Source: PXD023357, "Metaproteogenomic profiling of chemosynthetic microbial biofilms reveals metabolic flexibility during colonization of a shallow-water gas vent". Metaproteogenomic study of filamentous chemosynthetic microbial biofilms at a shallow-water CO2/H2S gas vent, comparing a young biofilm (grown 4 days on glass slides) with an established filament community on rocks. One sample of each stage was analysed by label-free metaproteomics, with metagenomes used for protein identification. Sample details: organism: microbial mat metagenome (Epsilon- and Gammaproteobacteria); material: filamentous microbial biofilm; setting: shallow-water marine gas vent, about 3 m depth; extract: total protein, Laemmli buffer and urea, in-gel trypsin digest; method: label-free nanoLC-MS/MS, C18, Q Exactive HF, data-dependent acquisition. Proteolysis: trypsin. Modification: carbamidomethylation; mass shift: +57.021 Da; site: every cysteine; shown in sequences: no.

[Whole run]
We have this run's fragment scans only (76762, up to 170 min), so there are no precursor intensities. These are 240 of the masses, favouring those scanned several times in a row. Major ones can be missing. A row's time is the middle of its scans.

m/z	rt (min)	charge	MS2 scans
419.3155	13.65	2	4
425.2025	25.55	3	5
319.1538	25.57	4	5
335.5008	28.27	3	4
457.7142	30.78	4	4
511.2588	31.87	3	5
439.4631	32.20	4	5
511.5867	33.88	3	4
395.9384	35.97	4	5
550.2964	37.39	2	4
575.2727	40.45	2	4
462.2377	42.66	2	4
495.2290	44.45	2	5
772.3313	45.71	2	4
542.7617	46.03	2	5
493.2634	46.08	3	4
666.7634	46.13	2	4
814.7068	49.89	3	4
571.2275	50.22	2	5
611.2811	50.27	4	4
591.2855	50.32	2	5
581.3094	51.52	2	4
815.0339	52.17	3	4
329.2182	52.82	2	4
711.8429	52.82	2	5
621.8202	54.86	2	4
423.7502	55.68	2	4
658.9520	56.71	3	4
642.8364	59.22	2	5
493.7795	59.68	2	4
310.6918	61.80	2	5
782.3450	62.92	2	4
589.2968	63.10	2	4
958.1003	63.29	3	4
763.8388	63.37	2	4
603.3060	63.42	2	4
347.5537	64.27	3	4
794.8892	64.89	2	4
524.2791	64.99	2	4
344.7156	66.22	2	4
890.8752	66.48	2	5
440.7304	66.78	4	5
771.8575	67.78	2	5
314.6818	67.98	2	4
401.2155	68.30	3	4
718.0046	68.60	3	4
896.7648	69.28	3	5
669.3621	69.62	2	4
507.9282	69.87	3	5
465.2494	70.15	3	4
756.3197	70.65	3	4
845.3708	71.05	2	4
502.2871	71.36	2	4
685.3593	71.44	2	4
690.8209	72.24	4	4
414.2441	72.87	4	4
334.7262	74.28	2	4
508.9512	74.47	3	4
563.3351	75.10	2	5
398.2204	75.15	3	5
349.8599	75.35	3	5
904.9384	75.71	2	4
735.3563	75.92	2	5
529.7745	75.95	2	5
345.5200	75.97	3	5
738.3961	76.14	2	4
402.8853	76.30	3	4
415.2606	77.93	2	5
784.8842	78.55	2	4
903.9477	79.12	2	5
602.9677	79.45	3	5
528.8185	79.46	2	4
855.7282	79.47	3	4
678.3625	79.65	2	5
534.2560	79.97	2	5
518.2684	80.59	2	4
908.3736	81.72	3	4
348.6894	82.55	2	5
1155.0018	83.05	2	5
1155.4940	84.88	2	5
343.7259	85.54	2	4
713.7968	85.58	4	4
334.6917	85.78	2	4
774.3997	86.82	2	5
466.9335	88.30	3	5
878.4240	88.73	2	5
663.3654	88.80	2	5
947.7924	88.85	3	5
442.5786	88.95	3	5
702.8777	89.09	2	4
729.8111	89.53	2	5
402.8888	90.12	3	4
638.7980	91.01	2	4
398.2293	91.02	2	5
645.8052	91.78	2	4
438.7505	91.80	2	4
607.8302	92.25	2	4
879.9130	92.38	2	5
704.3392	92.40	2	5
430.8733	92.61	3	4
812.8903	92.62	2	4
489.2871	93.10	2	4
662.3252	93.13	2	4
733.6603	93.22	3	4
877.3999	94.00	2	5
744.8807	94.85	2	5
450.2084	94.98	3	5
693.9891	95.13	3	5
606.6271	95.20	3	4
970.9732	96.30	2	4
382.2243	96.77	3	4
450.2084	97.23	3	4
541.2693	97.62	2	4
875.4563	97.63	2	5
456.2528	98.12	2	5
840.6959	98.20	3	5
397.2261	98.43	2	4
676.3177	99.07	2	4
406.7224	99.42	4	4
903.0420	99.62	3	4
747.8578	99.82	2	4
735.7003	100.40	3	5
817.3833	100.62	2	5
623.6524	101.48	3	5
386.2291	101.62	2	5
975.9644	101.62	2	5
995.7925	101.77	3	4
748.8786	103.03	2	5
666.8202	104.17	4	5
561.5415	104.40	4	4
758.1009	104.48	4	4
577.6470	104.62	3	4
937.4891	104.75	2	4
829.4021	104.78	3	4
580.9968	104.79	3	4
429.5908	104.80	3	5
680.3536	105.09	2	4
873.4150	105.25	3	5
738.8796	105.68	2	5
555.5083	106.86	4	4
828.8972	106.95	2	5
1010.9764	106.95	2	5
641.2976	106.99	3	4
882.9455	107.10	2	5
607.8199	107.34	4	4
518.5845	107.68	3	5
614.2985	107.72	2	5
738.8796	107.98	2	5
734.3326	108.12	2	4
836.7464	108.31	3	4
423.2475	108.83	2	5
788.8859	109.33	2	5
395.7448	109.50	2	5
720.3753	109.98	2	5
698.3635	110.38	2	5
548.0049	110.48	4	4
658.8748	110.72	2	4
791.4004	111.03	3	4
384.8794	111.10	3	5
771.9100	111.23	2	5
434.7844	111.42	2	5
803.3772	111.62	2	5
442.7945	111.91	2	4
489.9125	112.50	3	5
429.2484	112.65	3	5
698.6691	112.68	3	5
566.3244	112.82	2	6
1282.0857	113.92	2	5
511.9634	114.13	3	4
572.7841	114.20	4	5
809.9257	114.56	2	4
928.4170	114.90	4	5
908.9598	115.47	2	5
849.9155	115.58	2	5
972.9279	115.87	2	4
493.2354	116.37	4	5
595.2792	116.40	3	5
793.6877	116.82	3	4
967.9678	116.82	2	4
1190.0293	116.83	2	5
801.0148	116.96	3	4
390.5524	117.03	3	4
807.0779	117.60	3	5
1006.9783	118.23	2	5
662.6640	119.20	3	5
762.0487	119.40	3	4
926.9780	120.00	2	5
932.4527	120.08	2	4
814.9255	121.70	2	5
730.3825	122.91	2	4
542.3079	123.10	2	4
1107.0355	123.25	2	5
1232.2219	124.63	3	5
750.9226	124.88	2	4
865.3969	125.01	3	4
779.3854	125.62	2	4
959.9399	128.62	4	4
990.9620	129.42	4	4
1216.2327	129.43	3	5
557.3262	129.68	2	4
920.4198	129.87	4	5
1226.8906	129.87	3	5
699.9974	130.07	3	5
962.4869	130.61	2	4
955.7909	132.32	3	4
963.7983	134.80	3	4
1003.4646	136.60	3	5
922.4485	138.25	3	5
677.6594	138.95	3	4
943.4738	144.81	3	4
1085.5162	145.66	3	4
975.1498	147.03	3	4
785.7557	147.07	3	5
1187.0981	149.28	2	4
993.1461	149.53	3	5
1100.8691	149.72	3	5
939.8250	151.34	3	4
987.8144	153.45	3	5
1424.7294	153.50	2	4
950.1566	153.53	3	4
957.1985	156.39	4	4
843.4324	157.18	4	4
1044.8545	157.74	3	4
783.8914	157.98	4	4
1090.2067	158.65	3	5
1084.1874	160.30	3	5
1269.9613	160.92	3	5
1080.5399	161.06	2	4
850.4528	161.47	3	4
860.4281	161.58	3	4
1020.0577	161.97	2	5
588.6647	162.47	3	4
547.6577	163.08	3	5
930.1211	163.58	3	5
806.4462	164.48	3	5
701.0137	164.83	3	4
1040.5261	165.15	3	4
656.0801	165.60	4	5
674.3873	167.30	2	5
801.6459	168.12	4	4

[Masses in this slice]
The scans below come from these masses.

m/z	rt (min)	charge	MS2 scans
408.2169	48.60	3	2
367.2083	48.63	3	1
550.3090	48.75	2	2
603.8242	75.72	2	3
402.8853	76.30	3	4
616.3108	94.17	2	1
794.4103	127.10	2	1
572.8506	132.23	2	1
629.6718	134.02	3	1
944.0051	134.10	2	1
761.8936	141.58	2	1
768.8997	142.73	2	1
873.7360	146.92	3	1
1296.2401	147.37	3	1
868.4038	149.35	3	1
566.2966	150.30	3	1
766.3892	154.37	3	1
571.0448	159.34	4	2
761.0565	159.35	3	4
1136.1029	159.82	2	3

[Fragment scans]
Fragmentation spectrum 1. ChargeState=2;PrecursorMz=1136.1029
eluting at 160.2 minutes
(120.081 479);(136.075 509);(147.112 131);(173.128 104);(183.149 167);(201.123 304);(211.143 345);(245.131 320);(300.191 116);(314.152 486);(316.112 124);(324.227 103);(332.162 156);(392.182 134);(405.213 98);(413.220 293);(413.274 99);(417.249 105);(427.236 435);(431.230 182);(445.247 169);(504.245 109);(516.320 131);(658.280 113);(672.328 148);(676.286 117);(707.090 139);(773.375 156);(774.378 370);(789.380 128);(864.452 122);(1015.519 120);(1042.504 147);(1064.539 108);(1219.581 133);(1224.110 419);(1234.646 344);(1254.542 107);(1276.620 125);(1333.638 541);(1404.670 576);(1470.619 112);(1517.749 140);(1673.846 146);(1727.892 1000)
Best hit: MLSIVPLLAGGGLFETGAGGS[Formyl]APK
Match probability: 0.80
Fragment assignments: y1 (147.112), y8 (672.328), y9 (773.375), y13 (1219.581), y14 (1276.620), y15 (1333.638), y16 (1404.670), y17 (1517.749), y19 (1727.892), y19^2+ (864.452), b2 (245.131), b3 (332.162), b4 (445.247), b3-18 (314.152), b4-18 (427.236), a4 (417.249), LS-28 internal (173.128), PL-28 internal (183.149), LS internal (201.123), PL internal (211.143), SIV internal (300.191), PLL internal (324.227), LSIV internal (413.274), imm. F (120.081)

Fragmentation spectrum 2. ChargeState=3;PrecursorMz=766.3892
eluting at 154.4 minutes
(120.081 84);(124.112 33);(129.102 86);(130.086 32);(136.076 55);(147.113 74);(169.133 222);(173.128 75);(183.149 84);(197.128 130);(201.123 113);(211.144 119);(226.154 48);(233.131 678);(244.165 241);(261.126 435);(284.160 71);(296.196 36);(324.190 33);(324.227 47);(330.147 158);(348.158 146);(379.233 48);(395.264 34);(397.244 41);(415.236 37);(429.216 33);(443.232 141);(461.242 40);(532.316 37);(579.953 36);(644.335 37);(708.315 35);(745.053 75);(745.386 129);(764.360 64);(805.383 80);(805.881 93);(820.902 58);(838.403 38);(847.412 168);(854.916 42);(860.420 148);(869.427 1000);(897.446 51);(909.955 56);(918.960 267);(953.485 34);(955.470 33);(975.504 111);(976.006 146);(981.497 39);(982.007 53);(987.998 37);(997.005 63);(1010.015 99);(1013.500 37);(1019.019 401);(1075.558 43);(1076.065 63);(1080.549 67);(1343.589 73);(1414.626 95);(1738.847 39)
Best hit: M[Oxidation]LSIVPLLAGGGLFETGAGGSAPK and a calcium ion in place of two protons (+37.947 Da), position not fixed by the fragments
Match probability: 0.90
Fragment assignments: y1 (147.113), y2 (244.165), y8 (644.335), y9 (745.386), y15 (1343.589), y16 (1414.626), y17^2+ (764.360), y18^2+ (820.902), y19^2+ (869.427), y20^2+ (918.960), y21^2+ (975.504), y22^2+ (1019.019), y23^2+ (1075.558), b2 (261.126), b3 (348.158), b4 (461.242), y1-18 (129.102), y1-17 (130.086), y2-18 (226.154), y19-18^2+ (860.420), y20-18^2+ (909.955), y22-18^2+ (1010.015), b2-64 (197.128), b3-64 (284.160), b3-18 (330.147), b4-64 (397.244), b4-18 (443.232), a2 (233.131), precursor-64^3+ (745.053), LS-28 internal (173.128), PL-28 internal (183.149), LS internal (201.123), PL internal (211.144), PLL internal (324.227), PLLA internal (395.264), imm. F (120.081), y21^2+ 13C (976.006), y23^2+ 13C (1076.065)

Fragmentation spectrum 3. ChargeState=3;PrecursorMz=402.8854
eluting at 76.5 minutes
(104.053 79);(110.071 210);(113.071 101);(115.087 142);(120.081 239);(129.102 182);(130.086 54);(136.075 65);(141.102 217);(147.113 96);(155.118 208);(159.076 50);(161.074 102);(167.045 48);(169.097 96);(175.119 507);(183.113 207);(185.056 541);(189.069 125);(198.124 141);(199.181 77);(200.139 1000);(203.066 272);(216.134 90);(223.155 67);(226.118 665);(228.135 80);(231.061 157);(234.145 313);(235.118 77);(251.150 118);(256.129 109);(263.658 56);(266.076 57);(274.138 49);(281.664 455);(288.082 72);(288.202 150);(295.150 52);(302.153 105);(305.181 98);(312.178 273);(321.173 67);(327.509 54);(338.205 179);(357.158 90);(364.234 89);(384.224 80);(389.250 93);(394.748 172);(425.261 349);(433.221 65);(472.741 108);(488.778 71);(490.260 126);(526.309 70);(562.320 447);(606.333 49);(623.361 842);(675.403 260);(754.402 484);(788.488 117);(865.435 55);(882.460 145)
Best hit: NIPQMPHTLR
Match probability: 0.99
Fragment assignments: y1 (175.119), y2 (288.202), y3 (389.250), y4 (526.309), y4^2+ (263.658), y5 (623.361), y6 (754.402), y7 (882.460), y8^2+ (490.260), b2 (228.135), y5-17 (606.333), y7-17 (865.435), y7-17^2+ (433.221), a2 (200.139), PQM internal (357.158), imm. M (104.053), imm. H (110.071)

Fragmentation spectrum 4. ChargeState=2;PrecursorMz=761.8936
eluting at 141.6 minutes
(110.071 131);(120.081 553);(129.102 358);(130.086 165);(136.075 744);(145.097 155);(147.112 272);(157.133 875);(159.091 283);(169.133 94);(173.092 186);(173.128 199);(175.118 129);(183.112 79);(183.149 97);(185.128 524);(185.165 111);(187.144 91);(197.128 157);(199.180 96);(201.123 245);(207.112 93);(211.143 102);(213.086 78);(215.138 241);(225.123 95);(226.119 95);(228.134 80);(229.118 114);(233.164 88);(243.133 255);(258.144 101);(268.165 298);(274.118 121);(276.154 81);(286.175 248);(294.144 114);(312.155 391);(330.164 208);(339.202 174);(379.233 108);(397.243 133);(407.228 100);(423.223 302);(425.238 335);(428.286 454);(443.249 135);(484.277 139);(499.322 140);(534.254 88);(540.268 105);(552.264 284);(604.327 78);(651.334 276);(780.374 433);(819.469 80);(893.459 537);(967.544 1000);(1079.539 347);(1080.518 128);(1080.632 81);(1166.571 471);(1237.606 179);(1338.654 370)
Best hit: AITASWLEVEFEK
Match probability: 0.99
Fragment assignments: y1 (147.112), y2 (276.154), y3 (423.223), y4 (552.264), y5 (651.334), y6 (780.374), y7 (893.459), y8 (1079.539), y8^2+ (540.268), y9 (1166.571), y10 (1237.606), y11 (1338.654), b2 (185.128), b3 (286.175), y1-18 (129.102), y1-17 (130.086), y2-18 (258.144), y4-18 (534.254), b3-18 (268.165), b4-18 (339.202), a2 (157.133), TA-28 internal (145.097), TA internal (173.092), IT-28 internal (187.144), IT-18 internal (197.128), EV-28 internal (201.123), IT internal (215.138), LE-18 internal (225.123), EV internal (229.118), LE internal (243.133), SW internal (274.118), imm. F (120.081), imm. W (159.091)

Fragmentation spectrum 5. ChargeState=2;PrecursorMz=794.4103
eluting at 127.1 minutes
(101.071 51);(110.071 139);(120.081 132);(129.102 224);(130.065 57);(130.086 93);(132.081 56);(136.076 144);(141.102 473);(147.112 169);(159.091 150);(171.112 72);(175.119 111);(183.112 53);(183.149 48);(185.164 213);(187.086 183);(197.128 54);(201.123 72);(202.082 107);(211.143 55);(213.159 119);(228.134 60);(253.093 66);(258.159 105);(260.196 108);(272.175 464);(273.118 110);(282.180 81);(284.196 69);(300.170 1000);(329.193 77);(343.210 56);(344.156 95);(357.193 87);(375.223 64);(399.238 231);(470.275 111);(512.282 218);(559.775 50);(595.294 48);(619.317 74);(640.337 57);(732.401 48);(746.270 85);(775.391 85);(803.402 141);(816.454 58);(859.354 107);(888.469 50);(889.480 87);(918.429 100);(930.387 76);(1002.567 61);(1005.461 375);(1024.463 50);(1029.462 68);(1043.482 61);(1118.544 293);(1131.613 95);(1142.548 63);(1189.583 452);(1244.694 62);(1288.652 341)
Best hit: LWVALSDYQHDLK
Match probability: 0.99
Fragment assignments: y1 (147.112), y2 (260.196), y3 (375.223), y4 (512.282), y5 (640.337), y6 (803.402), y7 (918.429), y8 (1005.461), y9 (1118.544), y9^2+ (559.775), y10 (1189.583), y10^2+ (595.294), y11 (1288.652), b2 (300.170), b3 (399.238), b4 (470.275), y1-18 (129.102), y1-17 (130.086), a2 (272.175), VA internal (171.112), LS-18 internal (183.112), LS internal (201.123), HD internal (253.093), VAL internal (284.196), WVA internal (357.193), imm. Q (101.071), imm. H (110.071), imm. Y (136.076), imm. W (159.091)

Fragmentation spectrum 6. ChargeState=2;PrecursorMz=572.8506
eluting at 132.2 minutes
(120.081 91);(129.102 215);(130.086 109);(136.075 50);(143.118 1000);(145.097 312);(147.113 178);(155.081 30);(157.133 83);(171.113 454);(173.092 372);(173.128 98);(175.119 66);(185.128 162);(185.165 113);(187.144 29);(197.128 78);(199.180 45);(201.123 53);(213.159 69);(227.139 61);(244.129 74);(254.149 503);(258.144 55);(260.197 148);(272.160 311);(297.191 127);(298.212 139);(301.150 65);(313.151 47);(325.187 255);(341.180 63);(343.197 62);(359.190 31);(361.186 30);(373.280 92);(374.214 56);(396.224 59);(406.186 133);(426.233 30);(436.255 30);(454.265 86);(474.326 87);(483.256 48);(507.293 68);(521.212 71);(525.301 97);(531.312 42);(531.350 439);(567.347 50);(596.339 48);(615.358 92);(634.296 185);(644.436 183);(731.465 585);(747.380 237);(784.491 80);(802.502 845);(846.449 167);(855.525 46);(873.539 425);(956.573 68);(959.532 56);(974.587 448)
Best hit: GITAASIGTLLK
Match probability: 0.50
Close rivals: GITAASIGTILK (0.50)
Fragment assignments under the best match: y1 (147.113), y2 (260.197), y3 (373.280), y4 (474.326), y5 (531.350), y6 (644.436), y7 (731.465), y8 (802.502), y9 (873.539), y10 (974.587), b2 (171.113), b3 (272.160), b4 (343.197), y1-18 (129.102), y1-17 (130.086), y8-18 (784.491), y9-18 (855.525), y10-18 (956.573), b3-18 (254.149), b4-18 (325.187), b5-18 (396.224), b6-18 (483.256), b7-18 (596.339), a2 (143.118), TA-28 internal (145.097), TA-18 internal (155.081), TA internal (173.092), SI-28 internal (173.128), SI internal (201.123), TAA internal (244.129), SIG internal (258.144), SIGT internal (359.190)

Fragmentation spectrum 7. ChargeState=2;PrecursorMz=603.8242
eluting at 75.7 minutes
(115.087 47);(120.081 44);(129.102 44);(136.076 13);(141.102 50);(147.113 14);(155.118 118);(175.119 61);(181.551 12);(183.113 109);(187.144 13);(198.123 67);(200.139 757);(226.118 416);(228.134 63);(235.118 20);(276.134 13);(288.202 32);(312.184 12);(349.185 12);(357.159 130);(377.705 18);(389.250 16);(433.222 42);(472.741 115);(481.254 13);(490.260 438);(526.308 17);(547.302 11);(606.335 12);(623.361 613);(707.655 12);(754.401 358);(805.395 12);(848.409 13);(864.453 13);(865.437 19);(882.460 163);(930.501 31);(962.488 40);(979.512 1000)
The same neutral mass as scan 3, in a different charge state. Shared peaks include scan 3's y1, y2, y3, y4, y5, y6, y7 and y8^2+.
Best hit: NIPQMPHTLR
Match probability: 0.99
Fragment assignments: y1 (175.119), y2 (288.202), y3 (389.250), y4 (526.308), y5 (623.361), y5^2+ (312.184), y6 (754.401), y6^2+ (377.705), y7 (882.460), y8 (979.512), y8^2+ (490.260), b2 (228.134), y5-17 (606.335), y7-18 (864.453), y7-17 (865.437), y7-17^2+ (433.222), y8-17 (962.488), y8-18^2+ (481.254), a2 (200.139), PQ-28 internal (198.123), PQ internal (226.118), PH internal (235.118), PQM internal (357.159)

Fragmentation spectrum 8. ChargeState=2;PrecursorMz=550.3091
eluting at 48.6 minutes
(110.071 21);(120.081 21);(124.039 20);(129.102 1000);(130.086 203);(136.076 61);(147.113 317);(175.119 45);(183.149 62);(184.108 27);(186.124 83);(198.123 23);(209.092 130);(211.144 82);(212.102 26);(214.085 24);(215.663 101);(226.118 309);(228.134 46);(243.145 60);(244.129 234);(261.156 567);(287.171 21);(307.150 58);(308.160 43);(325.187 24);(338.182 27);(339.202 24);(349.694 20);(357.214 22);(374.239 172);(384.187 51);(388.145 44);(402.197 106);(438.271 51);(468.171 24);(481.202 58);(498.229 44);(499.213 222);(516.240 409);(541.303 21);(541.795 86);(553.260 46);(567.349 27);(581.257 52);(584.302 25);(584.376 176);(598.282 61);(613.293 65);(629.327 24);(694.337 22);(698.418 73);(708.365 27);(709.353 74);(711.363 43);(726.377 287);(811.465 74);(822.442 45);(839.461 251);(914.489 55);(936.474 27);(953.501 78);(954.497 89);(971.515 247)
Best hit: KGTDNPIINK
Match probability: 0.75
Close rivals: KGTDNPILNK (0.25)
Fragment assignments under the best match: y1 (147.113), y2 (261.156), y3 (374.239), y5 (584.376), y6 (698.418), y8 (914.489), y9 (971.515), b2 (186.124), b3 (287.171), b4 (402.197), b5 (516.240), b6 (613.293), b6^2+ (307.150), b7 (726.377), b8 (839.461), b9 (953.501), y1-18 (129.102), y1-17 (130.086), y2-18 (243.145), y2-17 (244.129), y3-17 (357.214), y5-17 (567.349), y9-17 (954.497), b4-18 (384.187), b5-18 (498.229), b5-17 (499.213), b7-18 (708.365), b7-17 (709.353), b8-17 (822.442), b9-17 (936.474), a8 (811.465), precursor-18^2+ (541.303), precursor-17^2+ (541.795), PI-28 internal (183.149), NP-28 internal (184.108), PI internal (211.144), NP internal (212.102), IN internal (228.134), NPI internal (325.187), GTDN internal (388.145), NPII internal (438.271)

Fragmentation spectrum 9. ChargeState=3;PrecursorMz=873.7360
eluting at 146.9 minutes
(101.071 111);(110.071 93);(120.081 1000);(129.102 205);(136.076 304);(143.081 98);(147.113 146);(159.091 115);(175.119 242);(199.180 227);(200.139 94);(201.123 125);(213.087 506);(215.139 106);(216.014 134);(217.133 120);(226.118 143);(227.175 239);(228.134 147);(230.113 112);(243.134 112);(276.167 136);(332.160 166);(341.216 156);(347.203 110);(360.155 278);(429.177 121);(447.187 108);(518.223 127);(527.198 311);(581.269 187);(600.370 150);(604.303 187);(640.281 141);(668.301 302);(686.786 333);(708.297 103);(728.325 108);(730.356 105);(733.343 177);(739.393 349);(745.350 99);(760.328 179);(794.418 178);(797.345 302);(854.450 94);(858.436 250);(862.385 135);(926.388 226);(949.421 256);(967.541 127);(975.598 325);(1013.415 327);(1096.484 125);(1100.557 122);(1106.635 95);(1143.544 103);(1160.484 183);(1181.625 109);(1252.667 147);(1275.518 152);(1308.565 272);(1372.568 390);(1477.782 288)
Best hit: LLNPDFSAIEFPDFSDTSEM[Oxidation]ATR
Match probability: 0.98
Fragment assignments: y1 (175.119), y2 (276.167), y3 (347.203), y8 (926.388), y9 (1013.415), y10 (1160.484), y11 (1275.518), y12 (1372.568), y12^2+ (686.786), y13^2+ (760.328), b2 (227.175), b3 (341.216), b8 (858.436), b10 (1100.557), y8-64 (862.385), y9-64 (949.421), y10-64 (1096.484), y12-64 (1308.565), y13-64^2+ (728.325), a2 (199.180), PDF internal (360.155), PDFS internal (447.187), PDFSA internal (518.223), imm. F (120.081)
Further peaks fit a co-eluting peptide: AAQPQADVLLNFASFR (2+), giving b2 (143.081), y7 (854.450), y10 (1181.625), y11 (1252.667), y13 (1477.782)

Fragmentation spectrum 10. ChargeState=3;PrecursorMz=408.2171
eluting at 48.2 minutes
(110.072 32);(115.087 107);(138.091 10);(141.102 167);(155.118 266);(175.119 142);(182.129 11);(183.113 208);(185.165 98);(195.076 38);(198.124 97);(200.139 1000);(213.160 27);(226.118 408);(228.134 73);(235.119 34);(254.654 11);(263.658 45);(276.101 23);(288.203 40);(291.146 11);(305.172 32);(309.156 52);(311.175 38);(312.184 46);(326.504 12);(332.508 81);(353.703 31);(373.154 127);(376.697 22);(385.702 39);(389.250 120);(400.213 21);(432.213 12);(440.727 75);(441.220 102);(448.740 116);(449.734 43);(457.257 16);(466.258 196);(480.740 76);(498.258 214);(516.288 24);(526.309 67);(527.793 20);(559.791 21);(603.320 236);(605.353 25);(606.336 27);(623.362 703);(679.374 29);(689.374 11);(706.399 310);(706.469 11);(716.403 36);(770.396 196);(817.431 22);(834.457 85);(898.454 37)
Compared with scan 3, this peptide measures about 16.00 Da heavier. The peaks in common include that scan's b2, y1, y2, y3, y4, y4^2+ and y5. Shifted by that mass, divided by the ion's charge: that scan's y6 to 770.396, y7 to 898.454, y8^2+ to 498.258.
Best hit: NIPQM[Oxidation]PHTLR
Match probability: 0.99
Fragment assignments: y1 (175.119), y2 (288.203), y3 (389.250), y4 (526.309), y4^2+ (263.658), y5 (623.362), y5^2+ (312.184), y6 (770.396), y6^2+ (385.702), y7 (898.454), y7^2+ (449.734), y8^2+ (498.258), y8^3+ (332.508), b2 (228.134), y4-18^2+ (254.654), y5-18 (605.353), y5-17 (606.336), y6-64 (706.399), y6-64^2+ (353.703), y6-18^2+ (376.697), y7-64 (834.457), y7-18^2+ (440.727), y7-17^2+ (441.220), y8-64^2+ (466.258), a2 (200.139), PQ-28 internal (198.124), PQ internal (226.118), PH internal (235.119), QM[Oxidation] internal (276.101), PQM[Oxidation] internal (373.154), imm. H (110.072)

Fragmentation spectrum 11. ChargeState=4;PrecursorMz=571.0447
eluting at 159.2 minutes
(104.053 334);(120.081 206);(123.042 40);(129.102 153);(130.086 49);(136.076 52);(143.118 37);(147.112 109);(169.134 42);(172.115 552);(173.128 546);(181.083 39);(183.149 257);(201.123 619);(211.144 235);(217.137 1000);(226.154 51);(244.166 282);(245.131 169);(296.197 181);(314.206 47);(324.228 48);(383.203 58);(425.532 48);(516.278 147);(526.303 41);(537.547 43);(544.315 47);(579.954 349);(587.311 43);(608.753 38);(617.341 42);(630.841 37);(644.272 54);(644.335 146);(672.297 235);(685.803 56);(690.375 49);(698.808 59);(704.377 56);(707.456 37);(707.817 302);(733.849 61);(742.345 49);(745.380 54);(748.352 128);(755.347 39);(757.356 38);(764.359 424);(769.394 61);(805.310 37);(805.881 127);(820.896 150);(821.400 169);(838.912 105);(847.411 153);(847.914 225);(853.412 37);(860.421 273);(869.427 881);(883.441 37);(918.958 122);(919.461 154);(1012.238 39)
Compared with scan 2, this peptide measures about 16.00 Da lighter. Recurring here: scan 2's y1, y2, y8, y9, y17^2+, y18^2+, y19^2+ and y20^2+. Shifted by that mass: scan 2's b2 to 245.131.
Best hit: MLSIVPLLAGGGLFETGAGGSAPK and a calcium ion in place of two protons (+37.947 Da), position not fixed by the fragments
Match probability: 0.90
Fragment assignments: y1 (147.112), y2 (244.166), y6 (516.278), y7 (587.311), y8 (644.335), y9 (745.380), y15^2+ (672.297), y16^2+ (707.817), y17^2+ (764.359), y18^2+ (820.896), y19^2+ (869.427), y20^2+ (918.958), b2 (245.131), b5 (544.315), y1-18 (129.102), y1-17 (130.086), y2-18 (226.154), y16-18^2+ (698.808), y17-18^2+ (755.347), y19-18^2+ (860.421), b5-18 (526.303), a2 (217.137), LS-28 internal (173.128), PL-28 internal (183.149), LS internal (201.123), PL internal (211.144), LSI-18 internal (296.197), LSI internal (314.206), PLL internal (324.228), imm. M (104.053), imm. F (120.081), y18^2+ 13C (821.400), y20^2+ 13C (919.461)

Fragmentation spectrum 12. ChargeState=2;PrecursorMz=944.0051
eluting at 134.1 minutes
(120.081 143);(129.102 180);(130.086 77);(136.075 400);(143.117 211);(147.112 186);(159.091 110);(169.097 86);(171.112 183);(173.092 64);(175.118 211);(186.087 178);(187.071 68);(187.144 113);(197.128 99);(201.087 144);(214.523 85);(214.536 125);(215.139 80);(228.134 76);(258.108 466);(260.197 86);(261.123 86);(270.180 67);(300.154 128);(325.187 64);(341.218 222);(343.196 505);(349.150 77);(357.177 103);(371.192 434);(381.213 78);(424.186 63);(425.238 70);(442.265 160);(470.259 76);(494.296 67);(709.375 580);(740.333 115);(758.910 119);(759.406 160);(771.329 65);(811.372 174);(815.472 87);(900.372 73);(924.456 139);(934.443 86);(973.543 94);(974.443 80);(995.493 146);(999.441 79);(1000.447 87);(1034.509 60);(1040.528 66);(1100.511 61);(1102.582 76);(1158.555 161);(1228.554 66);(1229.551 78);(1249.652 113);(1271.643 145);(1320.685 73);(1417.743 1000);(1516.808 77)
Best hit: AEGIVPAFESAHAIAYLK
Match probability: 0.99
Fragment assignments: y1 (147.112), y2 (260.197), y4 (494.296), y7 (815.472), y9 (973.543), y10 (1102.582), y11 (1249.652), y12 (1320.685), y13 (1417.743), y13^2+ (709.375), y14 (1516.808), y14^2+ (758.910), b2 (201.087), b3 (258.108), b4 (371.192), b5 (470.259), y1-18 (129.102), y1-17 (130.086), a2 (173.092), a4 (343.196), a5 (442.265), GI-28 internal (143.117), PA internal (169.097), GI internal (171.112), EG internal (187.071), VP internal (197.128), GIV internal (270.180), EGI internal (300.154), imm. F (120.081), imm. Y (136.075), y14^2+ 13C (759.406)

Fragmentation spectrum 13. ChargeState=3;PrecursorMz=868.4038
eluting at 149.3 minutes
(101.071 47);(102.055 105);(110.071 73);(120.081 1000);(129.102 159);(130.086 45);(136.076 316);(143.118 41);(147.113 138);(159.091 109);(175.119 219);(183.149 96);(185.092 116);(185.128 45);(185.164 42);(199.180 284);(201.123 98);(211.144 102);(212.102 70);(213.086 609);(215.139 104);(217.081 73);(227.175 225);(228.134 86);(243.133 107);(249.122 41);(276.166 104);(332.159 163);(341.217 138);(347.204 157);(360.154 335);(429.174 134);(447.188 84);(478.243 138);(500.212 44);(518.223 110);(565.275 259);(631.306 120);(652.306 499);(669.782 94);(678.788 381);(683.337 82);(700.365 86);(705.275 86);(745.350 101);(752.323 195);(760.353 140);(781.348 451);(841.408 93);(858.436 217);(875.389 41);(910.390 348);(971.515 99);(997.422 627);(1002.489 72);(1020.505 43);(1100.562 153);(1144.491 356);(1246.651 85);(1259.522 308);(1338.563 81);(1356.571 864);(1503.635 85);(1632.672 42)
Compared with scan 9, the neutral mass is about 16.00 Da lighter. The peaks in common include that scan's b2, b3, b8, b10, y1, y2 and y3. Moved by the same mass: scan 9's y8 to 910.390, y9 to 997.422, y10 to 1144.491, y11 to 1259.522, y12 to 1356.571.
Best hit: LLNPDFSAIEFPDFSDTSEMATR
Match probability: 0.98
Fragment assignments: y1 (175.119), y2 (276.166), y3 (347.204), y4 (478.243), y8 (910.390), y9 (997.422), y10 (1144.491), y11 (1259.522), y12 (1356.571), y12^2+ (678.788), y13 (1503.635), y13^2+ (752.323), y14 (1632.672), b2 (227.175), b3 (341.217), b6 (700.365), b8 (858.436), b9 (971.515), b10 (1100.562), y8-17^2+ (447.188), y12-18 (1338.563), y12-18^2+ (669.782), b6-17 (683.337), b8-17 (841.408), a2 (199.180), PD-28 internal (185.092), AI internal (185.128), NP internal (212.102), PD internal (213.086), IE-28 internal (215.139), DT internal (217.081), LN internal (228.134), IE internal (243.133), PDF internal (360.154), PDFSA internal (518.223), PDFSAI internal (631.306), imm. E (102.055), imm. F (120.081)

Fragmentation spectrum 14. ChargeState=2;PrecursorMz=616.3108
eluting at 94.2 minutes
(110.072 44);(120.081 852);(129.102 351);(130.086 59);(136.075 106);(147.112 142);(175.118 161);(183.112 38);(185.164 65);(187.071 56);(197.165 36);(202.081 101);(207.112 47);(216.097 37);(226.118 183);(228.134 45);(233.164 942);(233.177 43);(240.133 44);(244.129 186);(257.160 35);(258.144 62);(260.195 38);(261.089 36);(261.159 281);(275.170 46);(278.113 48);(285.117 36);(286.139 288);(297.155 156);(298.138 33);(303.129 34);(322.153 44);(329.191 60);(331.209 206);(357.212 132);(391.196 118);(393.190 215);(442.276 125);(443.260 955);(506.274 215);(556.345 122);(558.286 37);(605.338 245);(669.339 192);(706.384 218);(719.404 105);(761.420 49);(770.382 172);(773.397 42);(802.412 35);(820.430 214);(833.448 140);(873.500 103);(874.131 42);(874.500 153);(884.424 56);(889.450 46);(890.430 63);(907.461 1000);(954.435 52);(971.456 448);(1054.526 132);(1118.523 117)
Best hit: LFSNTYLAM[Oxidation]R
Match probability: 0.99
Fragment assignments: y1 (175.118), y2 (322.153), y3 (393.190), y4 (506.274), y5 (669.339), y6 (770.382), y7 (884.424), y8 (971.456), y9 (1118.523), b2 (261.159), y3-64 (329.191), y4-64 (442.276), y5-64 (605.338), y6-64 (706.384), y7-64 (820.430), y8-64 (907.461), y8-17 (954.435), y9-64 (1054.526), a2 (233.164), SNT-18 internal (285.117), SNT internal (303.129), imm. F (120.081), imm. Y (136.075)

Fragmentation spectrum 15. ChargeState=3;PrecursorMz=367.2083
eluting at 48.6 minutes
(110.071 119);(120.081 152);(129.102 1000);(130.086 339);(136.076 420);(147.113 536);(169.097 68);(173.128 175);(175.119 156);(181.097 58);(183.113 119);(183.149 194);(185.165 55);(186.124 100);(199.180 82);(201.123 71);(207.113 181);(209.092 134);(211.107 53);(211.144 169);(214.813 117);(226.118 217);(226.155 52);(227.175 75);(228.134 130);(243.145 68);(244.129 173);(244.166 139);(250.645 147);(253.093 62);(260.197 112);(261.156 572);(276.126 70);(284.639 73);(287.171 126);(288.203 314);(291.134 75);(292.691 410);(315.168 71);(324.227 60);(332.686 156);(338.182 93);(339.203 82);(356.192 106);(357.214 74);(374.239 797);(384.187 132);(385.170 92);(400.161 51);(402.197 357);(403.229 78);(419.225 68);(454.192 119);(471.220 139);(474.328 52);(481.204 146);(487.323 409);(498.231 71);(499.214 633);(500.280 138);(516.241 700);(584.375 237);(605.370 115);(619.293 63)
Best hit: KGTDNPIINK
Match probability: 0.75
Close rivals: KGTDNPILNK (0.25)
Fragment assignments under the best match: y1 (147.113), y2 (261.156), y3 (374.239), y4 (487.323), y4^2+ (244.166), y5 (584.375), y5^2+ (292.691), b2 (186.124), b3 (287.171), b4 (402.197), b5 (516.241), y1-18 (129.102), y1-17 (130.086), y2-18 (243.145), y2-17 (244.129), y3-17 (357.214), b2-17 (169.097), b4-18 (384.187), b4-17 (385.170), b5-18 (498.231), b5-17 (499.214), PI-28 internal (183.149), II-28 internal (199.180), PI internal (211.144), II internal (227.175), IN internal (228.134), PII internal (324.227)

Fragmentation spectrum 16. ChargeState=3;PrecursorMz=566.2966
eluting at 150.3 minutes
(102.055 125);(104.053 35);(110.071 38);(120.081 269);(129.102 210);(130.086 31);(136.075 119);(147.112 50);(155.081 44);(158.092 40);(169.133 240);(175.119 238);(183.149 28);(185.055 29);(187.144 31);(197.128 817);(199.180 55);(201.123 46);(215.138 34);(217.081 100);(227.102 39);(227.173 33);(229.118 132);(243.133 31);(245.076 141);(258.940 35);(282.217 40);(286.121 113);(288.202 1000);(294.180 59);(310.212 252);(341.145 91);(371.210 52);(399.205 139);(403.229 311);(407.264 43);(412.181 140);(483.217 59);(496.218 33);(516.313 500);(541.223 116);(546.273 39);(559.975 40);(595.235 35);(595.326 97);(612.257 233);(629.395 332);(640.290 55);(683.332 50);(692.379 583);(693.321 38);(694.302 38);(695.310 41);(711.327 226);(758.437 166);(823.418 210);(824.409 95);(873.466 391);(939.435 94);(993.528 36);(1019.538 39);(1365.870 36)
Best hit: APENAEVIDELLDLR
Match probability: 0.99
Fragment assignments: y1 (175.119), y2 (288.202), y3 (403.229), y4 (516.313), y5 (629.395), y6 (758.437), y7 (873.466), b4 (412.181), b5 (483.217), b6 (612.257), b7 (711.327), b8 (824.409), b9 (939.435), y1-17 (158.092), y6-17^2+ (371.210), b6-17 (595.235), b7-18 (693.321), b7-17 (694.302), a7 (683.332), LL-28 internal (199.180), EV-28 internal (201.123), EL-28 internal (215.138), DE-28 internal (217.081), PE internal (227.102), LL internal (227.173), EV internal (229.118), EL internal (243.133), DE internal (245.076), PEN internal (341.145), PENAE internal (541.223), PENAEV internal (640.290), imm. E (102.055)

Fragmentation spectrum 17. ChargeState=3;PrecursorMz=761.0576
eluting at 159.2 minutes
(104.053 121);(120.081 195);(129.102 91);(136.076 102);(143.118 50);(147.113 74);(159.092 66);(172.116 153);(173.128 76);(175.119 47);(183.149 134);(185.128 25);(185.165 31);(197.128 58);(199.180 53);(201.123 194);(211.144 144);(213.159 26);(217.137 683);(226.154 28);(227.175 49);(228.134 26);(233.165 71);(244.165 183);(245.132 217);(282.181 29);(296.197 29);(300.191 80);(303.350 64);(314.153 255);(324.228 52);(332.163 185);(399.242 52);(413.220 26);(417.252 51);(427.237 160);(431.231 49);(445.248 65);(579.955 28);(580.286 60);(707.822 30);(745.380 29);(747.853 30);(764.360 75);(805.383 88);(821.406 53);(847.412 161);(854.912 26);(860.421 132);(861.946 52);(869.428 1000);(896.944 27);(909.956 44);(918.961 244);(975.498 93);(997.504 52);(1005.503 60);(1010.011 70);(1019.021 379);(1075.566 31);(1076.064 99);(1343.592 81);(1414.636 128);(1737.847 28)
Best hit: MLSIVPLLAGGGLFETGAGGSAPK plus a calcium ion in place of two protons (+37.947 Da), site not determined
Match probability: 0.40
Fragment assignments: y1 (147.113), y2 (244.165), y9 (745.380), y15 (1343.592), y16 (1414.636), y16^2+ (707.822), y17^2+ (764.360), y19 (1737.847), y19^2+ (869.428), y20^2+ (918.961), y21^2+ (975.498), y22^2+ (1019.021), y23^2+ (1075.566), b2 (245.132), b3 (332.163), b4 (445.248), y1-18 (129.102), y2-18 (226.154), y19-18^2+ (860.421), y20-18^2+ (909.956), y22-18^2+ (1010.011), b3-18 (314.153), b4-18 (427.237), a2 (217.137), a4 (417.252), LS-28 internal (173.128), PL-28 internal (183.149), LA internal (185.128), IV-28 internal (185.165), VP internal (197.128), LL-28 internal (199.180), LS internal (201.123), PL internal (211.144), IV internal (213.159), LL internal (227.175), GGL internal (228.134), SIV-18 internal (282.181), SIV internal (300.191), PLL internal (324.228), imm. M (104.053), imm. F (120.081)

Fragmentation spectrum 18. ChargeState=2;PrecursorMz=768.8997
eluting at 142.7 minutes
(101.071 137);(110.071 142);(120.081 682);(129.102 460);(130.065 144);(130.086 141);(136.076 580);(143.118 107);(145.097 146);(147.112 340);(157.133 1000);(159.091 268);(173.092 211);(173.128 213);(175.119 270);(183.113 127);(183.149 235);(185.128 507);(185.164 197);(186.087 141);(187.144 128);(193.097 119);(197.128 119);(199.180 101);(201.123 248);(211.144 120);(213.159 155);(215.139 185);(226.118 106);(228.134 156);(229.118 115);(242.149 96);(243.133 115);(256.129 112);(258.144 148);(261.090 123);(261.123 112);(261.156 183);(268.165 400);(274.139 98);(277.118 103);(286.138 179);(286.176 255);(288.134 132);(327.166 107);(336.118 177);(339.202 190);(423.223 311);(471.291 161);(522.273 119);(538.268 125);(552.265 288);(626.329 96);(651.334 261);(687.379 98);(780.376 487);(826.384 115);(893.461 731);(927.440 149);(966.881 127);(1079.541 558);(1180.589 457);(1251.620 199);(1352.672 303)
Best hit: not identified

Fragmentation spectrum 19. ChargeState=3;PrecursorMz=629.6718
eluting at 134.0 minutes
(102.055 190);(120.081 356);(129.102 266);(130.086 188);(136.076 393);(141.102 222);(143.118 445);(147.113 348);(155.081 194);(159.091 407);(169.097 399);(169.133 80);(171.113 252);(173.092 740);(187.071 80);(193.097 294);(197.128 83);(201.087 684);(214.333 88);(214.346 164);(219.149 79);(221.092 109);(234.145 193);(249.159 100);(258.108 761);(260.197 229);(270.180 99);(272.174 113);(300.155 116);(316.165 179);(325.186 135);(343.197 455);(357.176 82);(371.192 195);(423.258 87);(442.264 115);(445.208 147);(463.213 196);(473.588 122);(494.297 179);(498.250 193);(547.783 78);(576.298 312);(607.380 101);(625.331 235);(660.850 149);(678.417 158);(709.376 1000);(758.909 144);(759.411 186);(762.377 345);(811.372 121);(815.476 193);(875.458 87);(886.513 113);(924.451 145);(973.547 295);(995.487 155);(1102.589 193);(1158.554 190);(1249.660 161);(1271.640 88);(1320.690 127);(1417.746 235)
Same neutral mass as scan 12, at another charge and at about the same time. Recurring here: scan 12's y7, y9, y10, y11, y12, y13, y13^2+ and y14^2+.
Best hit: AEGIVPAFESAHAIAYLK
Match probability: 0.99
Fragment assignments: y1 (147.113), y2 (260.197), y3 (423.258), y4 (494.297), y5 (607.380), y6 (678.417), y7 (815.476), y8 (886.513), y9 (973.547), y10 (1102.589), y11 (1249.660), y11^2+ (625.331), y12 (1320.690), y12^2+ (660.850), y13 (1417.746), y13^2+ (709.376), y14^2+ (758.909), b2 (201.087), b3 (258.108), b4 (371.192), y1-18 (129.102), y1-17 (130.086), a2 (173.092), a4 (343.197), PA-28 internal (141.102), GI-28 internal (143.118), PA internal (169.097), VP-28 internal (169.133), GI internal (171.113), EG internal (187.071), VP internal (197.128), GIV internal (270.180), EGI internal (300.155), PAF internal (316.165), PAFE internal (445.208), imm. E (102.055), imm. F (120.081), imm. Y (136.076), y14^2+ 13C (759.411)

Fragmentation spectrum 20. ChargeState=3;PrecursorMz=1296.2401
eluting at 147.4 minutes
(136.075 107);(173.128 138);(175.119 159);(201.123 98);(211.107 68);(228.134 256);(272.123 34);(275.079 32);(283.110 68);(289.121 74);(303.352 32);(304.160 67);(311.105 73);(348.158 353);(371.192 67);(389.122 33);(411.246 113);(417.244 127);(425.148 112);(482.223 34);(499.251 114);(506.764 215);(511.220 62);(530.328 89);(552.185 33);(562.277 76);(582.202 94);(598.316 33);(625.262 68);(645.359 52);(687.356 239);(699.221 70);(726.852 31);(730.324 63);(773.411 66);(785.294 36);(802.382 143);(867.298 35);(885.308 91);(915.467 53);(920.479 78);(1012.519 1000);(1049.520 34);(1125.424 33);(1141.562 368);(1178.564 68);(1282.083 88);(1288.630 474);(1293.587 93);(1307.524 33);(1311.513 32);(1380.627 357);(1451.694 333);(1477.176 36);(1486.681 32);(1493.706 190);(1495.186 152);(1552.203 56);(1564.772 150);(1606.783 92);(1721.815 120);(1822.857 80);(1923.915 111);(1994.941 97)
Best hit: SIM[Oxidation]YNCNPETVSTDYDTSDILYFEPIDFEHVR
Match probability: 0.99
Fragment assignments: y1 (175.119), y3 (411.246), y5 (687.356), y6 (802.382), y7 (915.467), y8 (1012.519), y8^2+ (506.764), y9 (1141.562), y10 (1288.630), y11 (1451.694), y12 (1564.772), b2 (201.123), b3 (348.158), b4 (511.220), b5 (625.262), b6 (785.294), b9 (1125.424), y9-18^2+ (562.277), a2 (173.128), NC internal (275.079), M[Oxidation]Y-28 internal (283.110), M[Oxidation]Y internal (311.105), NCN internal (389.122), M[Oxidation]YN internal (425.148), YNCN internal (552.185), imm. Y (136.075)

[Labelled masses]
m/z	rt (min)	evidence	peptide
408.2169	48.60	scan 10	NIPQM[Oxidation]PHTLR
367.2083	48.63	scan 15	KGTDNPIINK (I or L uncertain)
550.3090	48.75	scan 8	KGTDNPIINK (I or L uncertain)
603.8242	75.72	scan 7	NIPQMPHTLR
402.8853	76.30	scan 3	NIPQMPHTLR
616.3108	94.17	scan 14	LFSNTYLAM[Oxidation]R
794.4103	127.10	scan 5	LWVALSDYQHDLK
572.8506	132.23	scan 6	GITAASIGTLLK (I or L uncertain)
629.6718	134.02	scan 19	AEGIVPAFESAHAIAYLK
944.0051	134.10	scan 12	AEGIVPAFESAHAIAYLK
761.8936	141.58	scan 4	AITASWLEVEFEK
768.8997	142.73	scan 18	unknown
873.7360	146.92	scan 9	LLNPDFSAIEFPDFSDTSEM[Oxidation]ATR
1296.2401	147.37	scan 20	SIM[Oxidation]YNCNPETVSTDYDTSDILYFEPIDFEHVR
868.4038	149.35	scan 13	LLNPDFSAIEFPDFSDTSEMATR
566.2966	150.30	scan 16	APENAEVIDELLDLR
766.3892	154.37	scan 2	M[Oxidation]LSIVPLLAGGGLFETGAGGSAPK with a calcium ion in place of two protons (+37.947 Da); the site is not settled
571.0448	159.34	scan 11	MLSIVPLLAGGGLFETGAGGSAPK and a calcium ion in place of two protons (+37.947 Da), position not fixed by the fragments
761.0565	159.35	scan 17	MLSIVPLLAGGGLFETGAGGSAPK + a calcium ion in place of two protons (+37.947 Da) (site open) (only a guess)
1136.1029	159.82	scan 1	MLSIVPLLAGGGLFETGAGGS[Formyl]APK (uncertain)